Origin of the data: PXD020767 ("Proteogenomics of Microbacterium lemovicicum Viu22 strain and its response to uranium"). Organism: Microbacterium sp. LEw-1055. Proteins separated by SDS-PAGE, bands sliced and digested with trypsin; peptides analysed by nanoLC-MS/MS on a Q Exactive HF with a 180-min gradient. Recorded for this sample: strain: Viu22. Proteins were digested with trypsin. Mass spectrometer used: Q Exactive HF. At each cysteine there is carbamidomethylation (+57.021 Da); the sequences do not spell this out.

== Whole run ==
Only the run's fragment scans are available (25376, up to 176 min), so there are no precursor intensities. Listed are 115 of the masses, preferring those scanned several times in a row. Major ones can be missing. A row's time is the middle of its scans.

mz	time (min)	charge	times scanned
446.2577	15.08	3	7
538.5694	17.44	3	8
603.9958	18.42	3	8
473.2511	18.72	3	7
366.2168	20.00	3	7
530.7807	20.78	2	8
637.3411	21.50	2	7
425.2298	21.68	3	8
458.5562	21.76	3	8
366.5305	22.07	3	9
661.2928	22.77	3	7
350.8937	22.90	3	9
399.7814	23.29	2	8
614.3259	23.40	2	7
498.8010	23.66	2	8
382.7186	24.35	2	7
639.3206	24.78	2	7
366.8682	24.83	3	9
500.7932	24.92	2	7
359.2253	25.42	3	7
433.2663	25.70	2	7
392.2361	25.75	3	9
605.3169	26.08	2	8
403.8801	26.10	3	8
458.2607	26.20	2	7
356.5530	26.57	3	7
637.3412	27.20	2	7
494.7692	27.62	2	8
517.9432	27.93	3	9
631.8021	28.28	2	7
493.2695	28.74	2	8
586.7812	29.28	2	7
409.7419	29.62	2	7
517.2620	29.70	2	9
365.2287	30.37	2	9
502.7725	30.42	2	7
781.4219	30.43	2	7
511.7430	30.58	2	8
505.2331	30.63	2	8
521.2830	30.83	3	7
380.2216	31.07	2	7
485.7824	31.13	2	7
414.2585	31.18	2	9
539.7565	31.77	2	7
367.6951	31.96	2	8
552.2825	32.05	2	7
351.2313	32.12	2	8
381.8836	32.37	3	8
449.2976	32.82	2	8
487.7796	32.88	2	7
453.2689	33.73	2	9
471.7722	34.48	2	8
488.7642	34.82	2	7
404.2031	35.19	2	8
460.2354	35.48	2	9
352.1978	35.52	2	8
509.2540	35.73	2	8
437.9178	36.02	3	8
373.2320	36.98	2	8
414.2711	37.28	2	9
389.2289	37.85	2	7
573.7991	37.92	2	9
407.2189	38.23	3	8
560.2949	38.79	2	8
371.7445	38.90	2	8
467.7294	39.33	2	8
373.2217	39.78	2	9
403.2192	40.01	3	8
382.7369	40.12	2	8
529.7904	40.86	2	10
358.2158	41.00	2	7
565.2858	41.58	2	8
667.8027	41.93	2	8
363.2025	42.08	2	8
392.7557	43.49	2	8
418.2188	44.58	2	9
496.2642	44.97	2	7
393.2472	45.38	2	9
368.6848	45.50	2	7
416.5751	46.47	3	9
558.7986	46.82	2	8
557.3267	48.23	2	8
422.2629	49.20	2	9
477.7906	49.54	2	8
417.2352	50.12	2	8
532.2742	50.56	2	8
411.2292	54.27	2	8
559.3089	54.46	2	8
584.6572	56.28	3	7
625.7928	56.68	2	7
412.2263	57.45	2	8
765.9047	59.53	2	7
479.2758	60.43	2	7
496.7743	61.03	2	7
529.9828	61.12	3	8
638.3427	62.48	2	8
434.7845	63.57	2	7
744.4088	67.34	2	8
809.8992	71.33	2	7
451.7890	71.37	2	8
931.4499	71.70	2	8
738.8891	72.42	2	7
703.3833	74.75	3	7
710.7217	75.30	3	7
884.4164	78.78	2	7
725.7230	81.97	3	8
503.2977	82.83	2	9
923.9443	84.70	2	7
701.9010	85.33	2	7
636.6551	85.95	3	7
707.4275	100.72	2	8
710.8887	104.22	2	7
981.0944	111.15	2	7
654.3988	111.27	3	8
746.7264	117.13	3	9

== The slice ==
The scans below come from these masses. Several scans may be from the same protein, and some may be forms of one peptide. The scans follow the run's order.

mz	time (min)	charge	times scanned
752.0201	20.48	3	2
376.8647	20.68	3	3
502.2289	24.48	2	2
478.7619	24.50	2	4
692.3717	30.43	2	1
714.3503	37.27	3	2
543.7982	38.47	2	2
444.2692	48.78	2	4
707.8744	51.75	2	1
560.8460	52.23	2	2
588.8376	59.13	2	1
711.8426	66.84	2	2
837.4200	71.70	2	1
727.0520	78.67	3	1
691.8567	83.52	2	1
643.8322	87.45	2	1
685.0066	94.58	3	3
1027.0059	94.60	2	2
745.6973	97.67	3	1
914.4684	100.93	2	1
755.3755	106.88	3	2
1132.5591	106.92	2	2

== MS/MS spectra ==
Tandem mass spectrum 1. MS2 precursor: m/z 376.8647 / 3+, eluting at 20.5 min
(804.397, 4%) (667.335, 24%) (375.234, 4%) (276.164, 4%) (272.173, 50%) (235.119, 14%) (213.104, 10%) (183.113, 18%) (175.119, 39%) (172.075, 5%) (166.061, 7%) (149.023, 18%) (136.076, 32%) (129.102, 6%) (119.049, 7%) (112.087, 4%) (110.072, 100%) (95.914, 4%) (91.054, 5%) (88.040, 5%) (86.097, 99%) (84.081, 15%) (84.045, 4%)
Peptide call: LNPHYEVTR, probability 99%
Interpreted peaks:
(804.397, 4%)[y6] (667.335, 24%)[y5] (375.234, 4%)[y3] (276.164, 4%)[y2] (272.173, 50%)[unassigned] (235.119, 14%)[int. PH] (213.104, 10%)[unassigned] (183.113, 18%)[unassigned] (175.119, 39%)[y1] (172.075, 5%)[unassigned] (166.061, 7%)[unassigned] (149.023, 18%)[unassigned] (136.076, 32%)[immonium Y] (129.102, 6%)[unassigned] (119.049, 7%)[unassigned] (112.087, 4%)[immonium R-NH3] (110.072, 100%)[immonium H] (95.914, 4%)[unassigned] (91.054, 5%)[unassigned] (88.040, 5%)[unassigned] (86.097, 99%)[immonium L/I] (84.081, 15%)[unassigned] (84.045, 4%)[immonium E-H2O]

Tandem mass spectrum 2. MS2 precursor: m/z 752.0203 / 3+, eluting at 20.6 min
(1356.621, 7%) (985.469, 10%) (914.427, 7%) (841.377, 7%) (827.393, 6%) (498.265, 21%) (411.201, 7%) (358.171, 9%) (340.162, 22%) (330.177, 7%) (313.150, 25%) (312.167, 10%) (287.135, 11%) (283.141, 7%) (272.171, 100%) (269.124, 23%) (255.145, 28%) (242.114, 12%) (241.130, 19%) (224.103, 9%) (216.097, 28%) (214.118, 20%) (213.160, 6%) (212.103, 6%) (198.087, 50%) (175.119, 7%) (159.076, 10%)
Peptide call: AGSAAAGAADRPSADASSNGAPEPR, probability 90%
Interpreted peaks:
(1356.621, 7%)[unassigned] (985.469, 10%)[y10] (914.427, 7%)[y9] (841.377, 7%)[unassigned] (827.393, 6%)[y8] (498.265, 21%)[y4] (411.201, 7%)[b6-H2O] (358.171, 9%)[b5] (340.162, 22%)[b5-H2O] (330.177, 7%)[a5] (313.150, 25%)[unassigned] (312.167, 10%)[unassigned] (287.135, 11%)[b4] (283.141, 7%)[unassigned] (272.171, 100%)[y2] (269.124, 23%)[b4-H2O] (255.145, 28%)[y2-NH3] (242.114, 12%)[unassigned] (241.130, 19%)[unassigned] (224.103, 9%)[unassigned] (216.097, 28%)[b3] (214.118, 20%)[int. AAA] (213.160, 6%)[unassigned] (212.103, 6%)[unassigned] (198.087, 50%)[b3-H2O] (175.119, 7%)[y1] (159.076, 10%)[int. SA]

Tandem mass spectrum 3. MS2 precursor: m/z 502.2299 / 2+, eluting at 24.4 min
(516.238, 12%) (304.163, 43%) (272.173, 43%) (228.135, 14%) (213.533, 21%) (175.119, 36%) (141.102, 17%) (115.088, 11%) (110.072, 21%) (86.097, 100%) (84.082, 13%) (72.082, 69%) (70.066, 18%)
Peptide call: LNEMPDER, probability 99%
Interpreted peaks:
(516.238, 12%)[y4] (304.163, 43%)[y2] (272.173, 43%)[unassigned] (228.135, 14%)[b2] (213.533, 21%)[unassigned] (175.119, 36%)[y1] (141.102, 17%)[unassigned] (115.088, 11%)[unassigned] (110.072, 21%)[unassigned] (86.097, 100%)[immonium L/I] (84.082, 13%)[unassigned] (72.082, 69%)[unassigned] (70.066, 18%)[immonium P]

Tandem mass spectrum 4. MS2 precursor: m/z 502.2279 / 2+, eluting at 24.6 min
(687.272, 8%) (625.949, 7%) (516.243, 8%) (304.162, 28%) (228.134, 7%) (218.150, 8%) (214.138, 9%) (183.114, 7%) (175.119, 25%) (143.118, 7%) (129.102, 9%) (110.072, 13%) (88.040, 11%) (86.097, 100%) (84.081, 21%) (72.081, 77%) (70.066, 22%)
Same precursor as scan 3 and at about the same time. Shared peaks include that scan's b2, y1, y2 and y4.
Peptide call: LNEMPDER, probability 98%
Interpreted peaks:
(687.272, 8%)[unassigned] (625.949, 7%)[unassigned] (516.243, 8%)[y4] (304.162, 28%)[y2] (228.134, 7%)[b2] (218.150, 8%)[unassigned] (214.138, 9%)[unassigned] (183.114, 7%)[unassigned] (175.119, 25%)[y1] (143.118, 7%)[unassigned] (129.102, 9%)[unassigned] (110.072, 13%)[unassigned] (88.040, 11%)[immonium D] (86.097, 100%)[immonium L/I] (84.081, 21%)[unassigned] (72.081, 77%)[unassigned] (70.066, 22%)[immonium P]

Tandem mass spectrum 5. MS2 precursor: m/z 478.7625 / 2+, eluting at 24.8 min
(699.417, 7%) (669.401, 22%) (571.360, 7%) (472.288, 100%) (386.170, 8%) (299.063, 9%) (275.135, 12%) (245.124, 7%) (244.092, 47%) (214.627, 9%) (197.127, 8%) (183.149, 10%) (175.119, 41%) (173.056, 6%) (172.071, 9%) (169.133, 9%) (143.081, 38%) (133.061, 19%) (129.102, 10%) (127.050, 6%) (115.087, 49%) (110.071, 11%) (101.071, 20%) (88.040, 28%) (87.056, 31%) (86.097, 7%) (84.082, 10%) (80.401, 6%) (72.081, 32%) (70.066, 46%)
Peptide call: AADQVPISR, probability 99%
Interpreted peaks:
(699.417, 7%)[y6] (669.401, 22%)[unassigned] (571.360, 7%)[y5] (472.288, 100%)[y4] (386.170, 8%)[b4] (299.063, 9%)[unassigned] (275.135, 12%)[unassigned] (245.124, 7%)[y2-NH3] (244.092, 47%)[int. DQ] (214.627, 9%)[unassigned] (197.127, 8%)[int. VP] (183.149, 10%)[unassigned] (175.119, 41%)[y1] (173.056, 6%)[unassigned] (172.071, 9%)[unassigned] (169.133, 9%)[int. VP-CO] (143.081, 38%)[b2] (133.061, 19%)[unassigned] (129.102, 10%)[unassigned] (127.050, 6%)[unassigned] (115.087, 49%)[a2] (110.071, 11%)[unassigned] (101.071, 20%)[immonium Q] (88.040, 28%)[immonium D] (87.056, 31%)[unassigned] (86.097, 7%)[immonium L/I] (84.082, 10%)[unassigned] (80.401, 6%)[unassigned] (72.081, 32%)[immonium V] (70.066, 46%)[immonium P]

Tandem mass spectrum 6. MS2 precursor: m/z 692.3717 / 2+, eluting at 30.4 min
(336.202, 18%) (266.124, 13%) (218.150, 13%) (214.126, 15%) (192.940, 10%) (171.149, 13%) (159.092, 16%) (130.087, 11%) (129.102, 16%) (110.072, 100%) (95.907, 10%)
Peptide call: VVHQAITSSGWAK, probability 50%
Interpreted peaks:
(336.202, 18%)[b3] (266.124, 13%)[int. HQ] (218.150, 13%)[y2] (214.126, 15%)[unassigned] (192.940, 10%)[unassigned] (171.149, 13%)[a2] (159.092, 16%)[immonium W] (130.087, 11%)[y1-NH3] (129.102, 16%)[y1-H2O] (110.072, 100%)[immonium H] (95.907, 10%)[unassigned]

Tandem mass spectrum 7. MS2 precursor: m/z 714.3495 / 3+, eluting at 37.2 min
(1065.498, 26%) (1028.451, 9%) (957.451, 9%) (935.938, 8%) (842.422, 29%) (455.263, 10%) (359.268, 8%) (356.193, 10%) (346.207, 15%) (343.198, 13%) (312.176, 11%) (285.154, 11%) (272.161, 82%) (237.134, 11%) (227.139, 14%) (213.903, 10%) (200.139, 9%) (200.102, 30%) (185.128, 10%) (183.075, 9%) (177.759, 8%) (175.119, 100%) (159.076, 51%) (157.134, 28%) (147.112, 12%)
Peptide call: SAIAQAELEDRDQPAAYHR, probability 90%
Interpreted peaks:
(1065.498, 26%)[unassigned] (1028.451, 9%)[unassigned] (957.451, 9%)[y8] (935.938, 8%)[unassigned] (842.422, 29%)[y7] (455.263, 10%)[unassigned] (359.268, 8%)[unassigned] (356.193, 10%)[unassigned] (346.207, 15%)[unassigned] (343.198, 13%)[b4] (312.176, 11%)[y2] (285.154, 11%)[unassigned] (272.161, 82%)[b3] (237.134, 11%)[unassigned] (227.139, 14%)[unassigned] (213.903, 10%)[unassigned] (200.139, 9%)[unassigned] (200.102, 30%)[int. AQ] (185.128, 10%)[int. AI] (183.075, 9%)[unassigned] (177.759, 8%)[unassigned] (175.119, 100%)[y1] (159.076, 51%)[b2] (157.134, 28%)[int. AI-CO] (147.112, 12%)[unassigned]

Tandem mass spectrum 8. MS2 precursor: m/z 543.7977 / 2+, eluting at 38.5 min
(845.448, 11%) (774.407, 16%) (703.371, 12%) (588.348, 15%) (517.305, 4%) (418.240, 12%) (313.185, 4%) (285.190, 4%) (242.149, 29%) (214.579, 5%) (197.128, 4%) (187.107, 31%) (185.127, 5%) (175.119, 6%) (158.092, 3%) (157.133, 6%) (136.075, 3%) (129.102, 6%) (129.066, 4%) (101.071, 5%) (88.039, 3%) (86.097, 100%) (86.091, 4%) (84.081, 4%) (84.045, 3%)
Peptide call: GALAADAVGVSR, probability 99%
Interpreted peaks:
(845.448, 11%)[y9] (774.407, 16%)[y8] (703.371, 12%)[y7] (588.348, 15%)[y6] (517.305, 4%)[y5] (418.240, 12%)[y4] (313.185, 4%)[b4] (285.190, 4%)[a4] (242.149, 29%)[b3] (214.579, 5%)[unassigned] (197.128, 4%)[unassigned] (187.107, 31%)[int. VS] (185.127, 5%)[int. AL] (175.119, 6%)[y1] (158.092, 3%)[y1-NH3] (157.133, 6%)[int. AL-CO] (136.075, 3%)[unassigned] (129.102, 6%)[unassigned] (129.066, 4%)[b2] (101.071, 5%)[a2] (88.039, 3%)[immonium D] (86.097, 100%)[immonium L/I] (86.091, 4%)[unassigned] (84.081, 4%)[unassigned] (84.045, 3%)[unassigned]

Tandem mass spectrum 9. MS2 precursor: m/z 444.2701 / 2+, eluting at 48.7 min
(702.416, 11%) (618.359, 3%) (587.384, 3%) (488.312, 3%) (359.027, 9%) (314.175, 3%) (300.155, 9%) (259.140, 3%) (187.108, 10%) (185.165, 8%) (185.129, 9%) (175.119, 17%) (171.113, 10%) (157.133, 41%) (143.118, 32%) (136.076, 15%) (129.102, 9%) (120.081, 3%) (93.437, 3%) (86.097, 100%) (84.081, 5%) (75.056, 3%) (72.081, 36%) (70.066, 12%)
Peptide call: ALDVVITR selected as M+1, probability 90%
Interpreted peaks:
(702.416, 11%)[y6] (618.359, 3%)[unassigned] (587.384, 3%)[y5] (488.312, 3%)[y4] (359.027, 9%)[unassigned] (314.175, 3%)[unassigned] (300.155, 9%)[b3] (259.140, 3%)[y2-NH3] (187.108, 10%)[unassigned] (185.165, 8%)[unassigned] (185.129, 9%)[b2] (175.119, 17%)[y1] (171.113, 10%)[unassigned] (157.133, 41%)[a2] (143.118, 32%)[unassigned] (136.076, 15%)[unassigned] (129.102, 9%)[unassigned] (120.081, 3%)[unassigned] (93.437, 3%)[unassigned] (86.097, 100%)[immonium L/I] (84.081, 5%)[unassigned] (75.056, 3%)[unassigned] (72.081, 36%)[immonium V] (70.066, 12%)[unassigned]

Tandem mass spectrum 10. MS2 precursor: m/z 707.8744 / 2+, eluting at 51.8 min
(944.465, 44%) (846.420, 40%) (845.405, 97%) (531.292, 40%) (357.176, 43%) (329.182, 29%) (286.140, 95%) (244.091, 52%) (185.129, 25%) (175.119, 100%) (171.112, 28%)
Peptide call: LGDALVAQDAGVER selected as M+1, probability 99%
Interpreted peaks:
(944.465, 44%)[y9] (846.420, 40%)[unassigned] (845.405, 97%)[y8] (531.292, 40%)[y5] (357.176, 43%)[b4] (329.182, 29%)[a4] (286.140, 95%)[b3] (244.091, 52%)[int. QD] (185.129, 25%)[int. AL] (175.119, 100%)[y1] (171.112, 28%)[b2]

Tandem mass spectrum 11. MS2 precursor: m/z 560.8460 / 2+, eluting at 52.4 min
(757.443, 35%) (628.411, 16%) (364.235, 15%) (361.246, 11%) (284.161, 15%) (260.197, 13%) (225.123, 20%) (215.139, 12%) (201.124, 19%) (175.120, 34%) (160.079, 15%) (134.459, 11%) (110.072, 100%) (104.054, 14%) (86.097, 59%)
Peptide call: LLHEVIAAVR, probability 90%
Interpreted peaks:
(757.443, 35%)[y7] (628.411, 16%)[y6] (364.235, 15%)[b3] (361.246, 11%)[unassigned] (284.161, 15%)[unassigned] (260.197, 13%)[unassigned] (225.123, 20%)[unassigned] (215.139, 12%)[unassigned] (201.124, 19%)[unassigned] (175.120, 34%)[y1] (160.079, 15%)[unassigned] (134.459, 11%)[unassigned] (110.072, 100%)[immonium H] (104.054, 14%)[unassigned] (86.097, 59%)[immonium L/I]

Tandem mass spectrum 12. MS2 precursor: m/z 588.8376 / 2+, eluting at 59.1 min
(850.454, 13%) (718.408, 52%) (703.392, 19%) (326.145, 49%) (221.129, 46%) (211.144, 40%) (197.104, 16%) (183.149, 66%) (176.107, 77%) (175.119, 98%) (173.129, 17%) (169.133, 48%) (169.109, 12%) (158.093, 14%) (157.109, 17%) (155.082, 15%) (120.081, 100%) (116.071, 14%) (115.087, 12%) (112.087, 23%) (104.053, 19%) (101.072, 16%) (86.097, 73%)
Peptide call: RGLFLMVGQR, probability 90%
Interpreted peaks:
(850.454, 13%)[y7] (718.408, 52%)[b6] (703.392, 19%)[y6] (326.145, 49%)[unassigned] (221.129, 46%)[unassigned] (211.144, 40%)[unassigned] (197.104, 16%)[b2-NH3] (183.149, 66%)[unassigned] (176.107, 77%)[unassigned] (175.119, 98%)[y1] (173.129, 17%)[unassigned] (169.133, 48%)[unassigned] (169.109, 12%)[unassigned] (158.093, 14%)[y1-NH3] (157.109, 17%)[y1-H2O] (155.082, 15%)[unassigned] (120.081, 100%)[immonium F] (116.071, 14%)[unassigned] (115.087, 12%)[unassigned] (112.087, 23%)[immonium R-NH3] (104.053, 19%)[immonium M] (101.072, 16%)[immonium Q] (86.097, 73%)[immonium L/I]

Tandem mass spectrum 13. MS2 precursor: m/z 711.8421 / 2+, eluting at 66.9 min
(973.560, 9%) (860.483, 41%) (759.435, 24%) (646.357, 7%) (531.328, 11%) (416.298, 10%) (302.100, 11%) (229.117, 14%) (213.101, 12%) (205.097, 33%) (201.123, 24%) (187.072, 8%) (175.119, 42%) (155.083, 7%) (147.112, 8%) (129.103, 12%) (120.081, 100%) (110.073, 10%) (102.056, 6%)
Peptide call: unknown
Seems to contain ions of: FGEDLTLDDLKR, 2+, precursor 711.37. Ions: 175.119 [y1] | 205.097 [b2] | 416.298 [y3] | 531.328 [y4] | 646.357 [y5] | 759.435 [y6] | 860.483 [y7]

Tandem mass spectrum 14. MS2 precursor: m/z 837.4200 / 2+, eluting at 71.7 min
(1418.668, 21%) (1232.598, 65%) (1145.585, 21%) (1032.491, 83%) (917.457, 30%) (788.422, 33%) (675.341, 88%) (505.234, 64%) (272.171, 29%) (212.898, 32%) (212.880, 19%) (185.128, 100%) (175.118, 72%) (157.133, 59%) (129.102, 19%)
Peptide call: IAAGESLDELGLSQDR, probability 99%
Interpreted peaks:
(1418.668, 21%)[y13] (1232.598, 65%)[y11] (1145.585, 21%)[y10] (1032.491, 83%)[y9] (917.457, 30%)[y8] (788.422, 33%)[y7] (675.341, 88%)[y6] (505.234, 64%)[y4] (272.171, 29%)[unassigned] (212.898, 32%)[unassigned] (212.880, 19%)[unassigned] (185.128, 100%)[b2] (175.118, 72%)[y1] (157.133, 59%)[a2] (129.102, 19%)[unassigned]

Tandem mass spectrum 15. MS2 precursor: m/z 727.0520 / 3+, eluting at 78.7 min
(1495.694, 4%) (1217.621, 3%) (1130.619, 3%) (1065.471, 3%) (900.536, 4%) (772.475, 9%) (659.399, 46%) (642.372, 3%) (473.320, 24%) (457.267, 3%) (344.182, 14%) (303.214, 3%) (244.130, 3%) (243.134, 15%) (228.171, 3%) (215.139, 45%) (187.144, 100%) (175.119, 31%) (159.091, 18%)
Peptide call: TLELVKDYSDDQIWGLKR, probability 99%
Interpreted peaks:
(1495.694, 4%)[unassigned] (1217.621, 3%)[y10] (1130.619, 3%)[unassigned] (1065.471, 3%)[unassigned] (900.536, 4%)[y7] (772.475, 9%)[y6] (659.399, 46%)[y5] (642.372, 3%)[y5-NH3] (473.320, 24%)[y4] (457.267, 3%)[b4] (344.182, 14%)[b3] (303.214, 3%)[y2] (244.130, 3%)[int. KD] (243.134, 15%)[int. LE] (228.171, 3%)[int. VK] (215.139, 45%)[b2] (187.144, 100%)[a2] (175.119, 31%)[y1] (159.091, 18%)[immonium W]

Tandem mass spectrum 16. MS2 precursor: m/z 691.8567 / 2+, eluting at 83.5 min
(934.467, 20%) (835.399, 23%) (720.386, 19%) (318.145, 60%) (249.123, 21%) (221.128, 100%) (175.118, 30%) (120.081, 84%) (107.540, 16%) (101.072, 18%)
Peptide call: TFSIVDAAFQQR, probability 90%
Interpreted peaks:
(934.467, 20%)[y8] (835.399, 23%)[y7] (720.386, 19%)[y6] (318.145, 60%)[b3-H2O] (249.123, 21%)[b2] (221.128, 100%)[a2] (175.118, 30%)[y1] (120.081, 84%)[immonium F] (107.540, 16%)[unassigned] (101.072, 18%)[immonium Q]

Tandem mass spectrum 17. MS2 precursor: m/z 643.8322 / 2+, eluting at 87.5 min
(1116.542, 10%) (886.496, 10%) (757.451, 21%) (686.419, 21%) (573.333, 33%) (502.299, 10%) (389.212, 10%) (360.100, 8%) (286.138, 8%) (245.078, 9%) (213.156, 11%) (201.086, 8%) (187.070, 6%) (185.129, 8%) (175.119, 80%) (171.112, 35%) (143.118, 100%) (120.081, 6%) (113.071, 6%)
Peptide call: GLDDEALALVDR, probability 99%
Interpreted peaks:
(1116.542, 10%)[y10] (886.496, 10%)[y8] (757.451, 21%)[y7] (686.419, 21%)[y6] (573.333, 33%)[y5] (502.299, 10%)[y4] (389.212, 10%)[y3] (360.100, 8%)[int. DDE] (286.138, 8%)[b3] (245.078, 9%)[int. DE] (213.156, 11%)[unassigned] (201.086, 8%)[int. EA] (187.070, 6%)[unassigned] (185.129, 8%)[int. AL] (175.119, 80%)[y1] (171.112, 35%)[b2] (143.118, 100%)[a2] (120.081, 6%)[unassigned] (113.071, 6%)[unassigned]

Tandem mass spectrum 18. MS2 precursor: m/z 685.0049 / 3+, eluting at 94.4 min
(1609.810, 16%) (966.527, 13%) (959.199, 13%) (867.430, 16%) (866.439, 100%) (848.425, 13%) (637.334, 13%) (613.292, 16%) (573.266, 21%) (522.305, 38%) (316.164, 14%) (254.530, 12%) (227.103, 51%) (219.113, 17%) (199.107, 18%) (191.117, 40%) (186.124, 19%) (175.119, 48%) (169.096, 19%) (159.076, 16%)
Peptide call: FAPEPAFAADAVGTADLYAR, probability 90%
Interpreted peaks:
(1609.810, 16%)[unassigned] (966.527, 13%)[unassigned] (959.199, 13%)[unassigned] (867.430, 16%)[unassigned] (866.439, 100%)[y8] (848.425, 13%)[y8-H2O] (637.334, 13%)[y5] (613.292, 16%)[b6] (573.266, 21%)[int. PAFAAD] (522.305, 38%)[y4] (316.164, 14%)[b3] (254.530, 12%)[unassigned] (227.103, 51%)[int. PE] (219.113, 17%)[b2] (199.107, 18%)[int. PE-CO] (191.117, 40%)[a2] (186.124, 19%)[unassigned] (175.119, 48%)[y1] (169.096, 19%)[int. AP] (159.076, 16%)[int. GT]

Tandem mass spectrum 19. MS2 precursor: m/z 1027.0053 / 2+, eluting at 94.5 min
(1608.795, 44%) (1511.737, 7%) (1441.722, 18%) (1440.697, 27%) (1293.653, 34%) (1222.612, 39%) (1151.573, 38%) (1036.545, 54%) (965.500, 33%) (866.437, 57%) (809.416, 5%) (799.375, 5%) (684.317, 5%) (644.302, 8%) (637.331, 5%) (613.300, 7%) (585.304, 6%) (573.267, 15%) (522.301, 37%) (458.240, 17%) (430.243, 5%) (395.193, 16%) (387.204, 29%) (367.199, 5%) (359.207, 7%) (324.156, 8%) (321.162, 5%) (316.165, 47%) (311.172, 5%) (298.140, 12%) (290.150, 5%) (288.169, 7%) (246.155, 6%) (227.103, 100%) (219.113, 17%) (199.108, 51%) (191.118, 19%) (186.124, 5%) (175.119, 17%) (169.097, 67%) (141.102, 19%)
The same neutral mass as scan 18, at another charge and at about the same time. Recurring here: that scan's b2, b3, b6, y1, y4, y5 and y8.
Peptide call: FAPEPAFAADAVGTADLYAR, probability 99%
Interpreted peaks:
(1608.795, 44%)[y16] (1511.737, 7%)[y15] (1441.722, 18%)[unassigned] (1440.697, 27%)[y14] (1293.653, 34%)[y13] (1222.612, 39%)[y12] (1151.573, 38%)[y11] (1036.545, 54%)[y10] (965.500, 33%)[y9] (866.437, 57%)[y8] (809.416, 5%)[y7] (799.375, 5%)[unassigned] (684.317, 5%)[unassigned] (644.302, 8%)[unassigned] (637.331, 5%)[y5] (613.300, 7%)[b6] (585.304, 6%)[a6] (573.267, 15%)[int. PAFAAD] (522.301, 37%)[y4] (458.240, 17%)[int. PAFAA] (430.243, 5%)[unassigned] (395.193, 16%)[int. APEP] (387.204, 29%)[int. PAFA] (367.199, 5%)[unassigned] (359.207, 7%)[unassigned] (324.156, 8%)[int. PEP] (321.162, 5%)[unassigned] (316.165, 47%)[b3] (311.172, 5%)[unassigned] (298.140, 12%)[int. APE] (290.150, 5%)[int. AFA] (288.169, 7%)[a3] (246.155, 6%)[y2] (227.103, 100%)[int. PE] (219.113, 17%)[b2] (199.108, 51%)[int. PE-CO] (191.118, 19%)[a2] (186.124, 5%)[unassigned] (175.119, 17%)[y1] (169.097, 67%)[int. AP] (141.102, 19%)[int. AP-CO]

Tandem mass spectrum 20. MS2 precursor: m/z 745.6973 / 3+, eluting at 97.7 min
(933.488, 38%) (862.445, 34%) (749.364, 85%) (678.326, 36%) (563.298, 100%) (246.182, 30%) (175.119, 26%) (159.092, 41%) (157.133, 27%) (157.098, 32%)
Peptide call: WDTAASGAASEGVVAIADGMTVR, probability 90%
Interpreted peaks:
(933.488, 38%)[y9] (862.445, 34%)[y8] (749.364, 85%)[y7] (678.326, 36%)[y6] (563.298, 100%)[y5] (246.182, 30%)[unassigned] (175.119, 26%)[y1] (159.092, 41%)[immonium W] (157.133, 27%)[unassigned] (157.098, 32%)[int. GV]

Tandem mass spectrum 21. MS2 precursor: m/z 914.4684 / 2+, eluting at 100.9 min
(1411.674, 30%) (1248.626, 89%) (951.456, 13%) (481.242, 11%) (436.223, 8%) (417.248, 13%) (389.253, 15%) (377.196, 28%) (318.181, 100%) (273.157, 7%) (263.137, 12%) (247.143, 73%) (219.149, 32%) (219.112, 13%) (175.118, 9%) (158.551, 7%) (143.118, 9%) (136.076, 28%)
Peptide call: VFAVYPSLTGSITDAMR, probability 90%
Interpreted peaks:
(1411.674, 30%)[y13] (1248.626, 89%)[y12] (951.456, 13%)[y9] (481.242, 11%)[int. FAVY] (436.223, 8%)[unassigned] (417.248, 13%)[b4] (389.253, 15%)[a4] (377.196, 28%)[y3] (318.181, 100%)[b3] (273.157, 7%)[unassigned] (263.137, 12%)[int. VY] (247.143, 73%)[b2] (219.149, 32%)[a2] (219.112, 13%)[int. FA] (175.118, 9%)[y1] (158.551, 7%)[unassigned] (143.118, 9%)[unassigned] (136.076, 28%)[immonium Y]

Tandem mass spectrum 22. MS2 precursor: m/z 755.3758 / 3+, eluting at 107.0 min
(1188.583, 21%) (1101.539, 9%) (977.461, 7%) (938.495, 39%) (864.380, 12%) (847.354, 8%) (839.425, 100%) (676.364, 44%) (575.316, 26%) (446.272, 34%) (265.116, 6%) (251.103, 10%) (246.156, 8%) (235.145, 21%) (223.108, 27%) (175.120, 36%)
Peptide call: LANDTEYGLVSYVYTESLAR, probability 99%
Interpreted peaks:
(1188.583, 21%)[y10] (1101.539, 9%)[unassigned] (977.461, 7%)[b9] (938.495, 39%)[y8] (864.380, 12%)[b8] (847.354, 8%)[b8-NH3] (839.425, 100%)[y7] (676.364, 44%)[y6] (575.316, 26%)[y5] (446.272, 34%)[y4] (265.116, 6%)[int. YT] (251.103, 10%)[int. SY] (246.156, 8%)[y2] (235.145, 21%)[unassigned] (223.108, 27%)[int. SY-CO] (175.120, 36%)[y1]

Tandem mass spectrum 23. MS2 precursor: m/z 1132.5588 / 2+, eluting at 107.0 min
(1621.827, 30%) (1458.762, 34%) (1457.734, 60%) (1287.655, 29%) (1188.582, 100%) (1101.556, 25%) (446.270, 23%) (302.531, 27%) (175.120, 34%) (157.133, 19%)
Same neutral mass as scan 22, at another charge and at about the same time. Recurring here: that scan's y1, y4 and y10.
Peptide call: LANDTEYGLVSYVYTESLAR, probability 90%
Interpreted peaks:
(1621.827, 30%)[unassigned] (1458.762, 34%)[unassigned] (1457.734, 60%)[unassigned] (1287.655, 29%)[y11] (1188.582, 100%)[y10] (1101.556, 25%)[y9] (446.270, 23%)[y4] (302.531, 27%)[unassigned] (175.120, 34%)[y1] (157.133, 19%)[a2]

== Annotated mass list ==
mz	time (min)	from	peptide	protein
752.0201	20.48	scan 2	AGSAAAGAADRPSADASSNGAPEPR	-
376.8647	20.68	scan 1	LNPHYEVTR	-
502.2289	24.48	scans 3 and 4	LNEMPDER	-
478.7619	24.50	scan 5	AADQVPISR	valS
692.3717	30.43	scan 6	VVHQAITSSGWAK (uncertain)	-
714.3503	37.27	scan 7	SAIAQAELEDRDQPAAYHR	valS
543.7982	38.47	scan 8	GALAADAVGVSR	-
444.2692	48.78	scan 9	ALDVVITR selected as M+1	-
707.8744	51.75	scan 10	LGDALVAQDAGVER selected as M+1	-
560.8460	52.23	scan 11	LLHEVIAAVR	-
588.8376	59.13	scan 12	RGLFLMVGQR	-
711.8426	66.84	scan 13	no label	-
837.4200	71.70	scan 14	IAAGESLDELGLSQDR	-
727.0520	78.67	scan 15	TLELVKDYSDDQIWGLKR	-
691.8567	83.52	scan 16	TFSIVDAAFQQR	-
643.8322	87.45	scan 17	GLDDEALALVDR	-
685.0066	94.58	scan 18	FAPEPAFAADAVGTADLYAR	-
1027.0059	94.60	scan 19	FAPEPAFAADAVGTADLYAR	-
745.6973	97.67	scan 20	WDTAASGAASEGVVAIADGMTVR	-
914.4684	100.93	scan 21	VFAVYPSLTGSITDAMR	-
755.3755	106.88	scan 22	LANDTEYGLVSYVYTESLAR	-
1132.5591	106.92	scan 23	LANDTEYGLVSYVYTESLAR	-

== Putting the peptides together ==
- Scans 5 and 7: 2 peptides of Valine--tRNA ligase (valS, A0A147FBQ8, Microbacterium testaceum). These scans cover residues 130-138 and 212-230 of its 855 residues.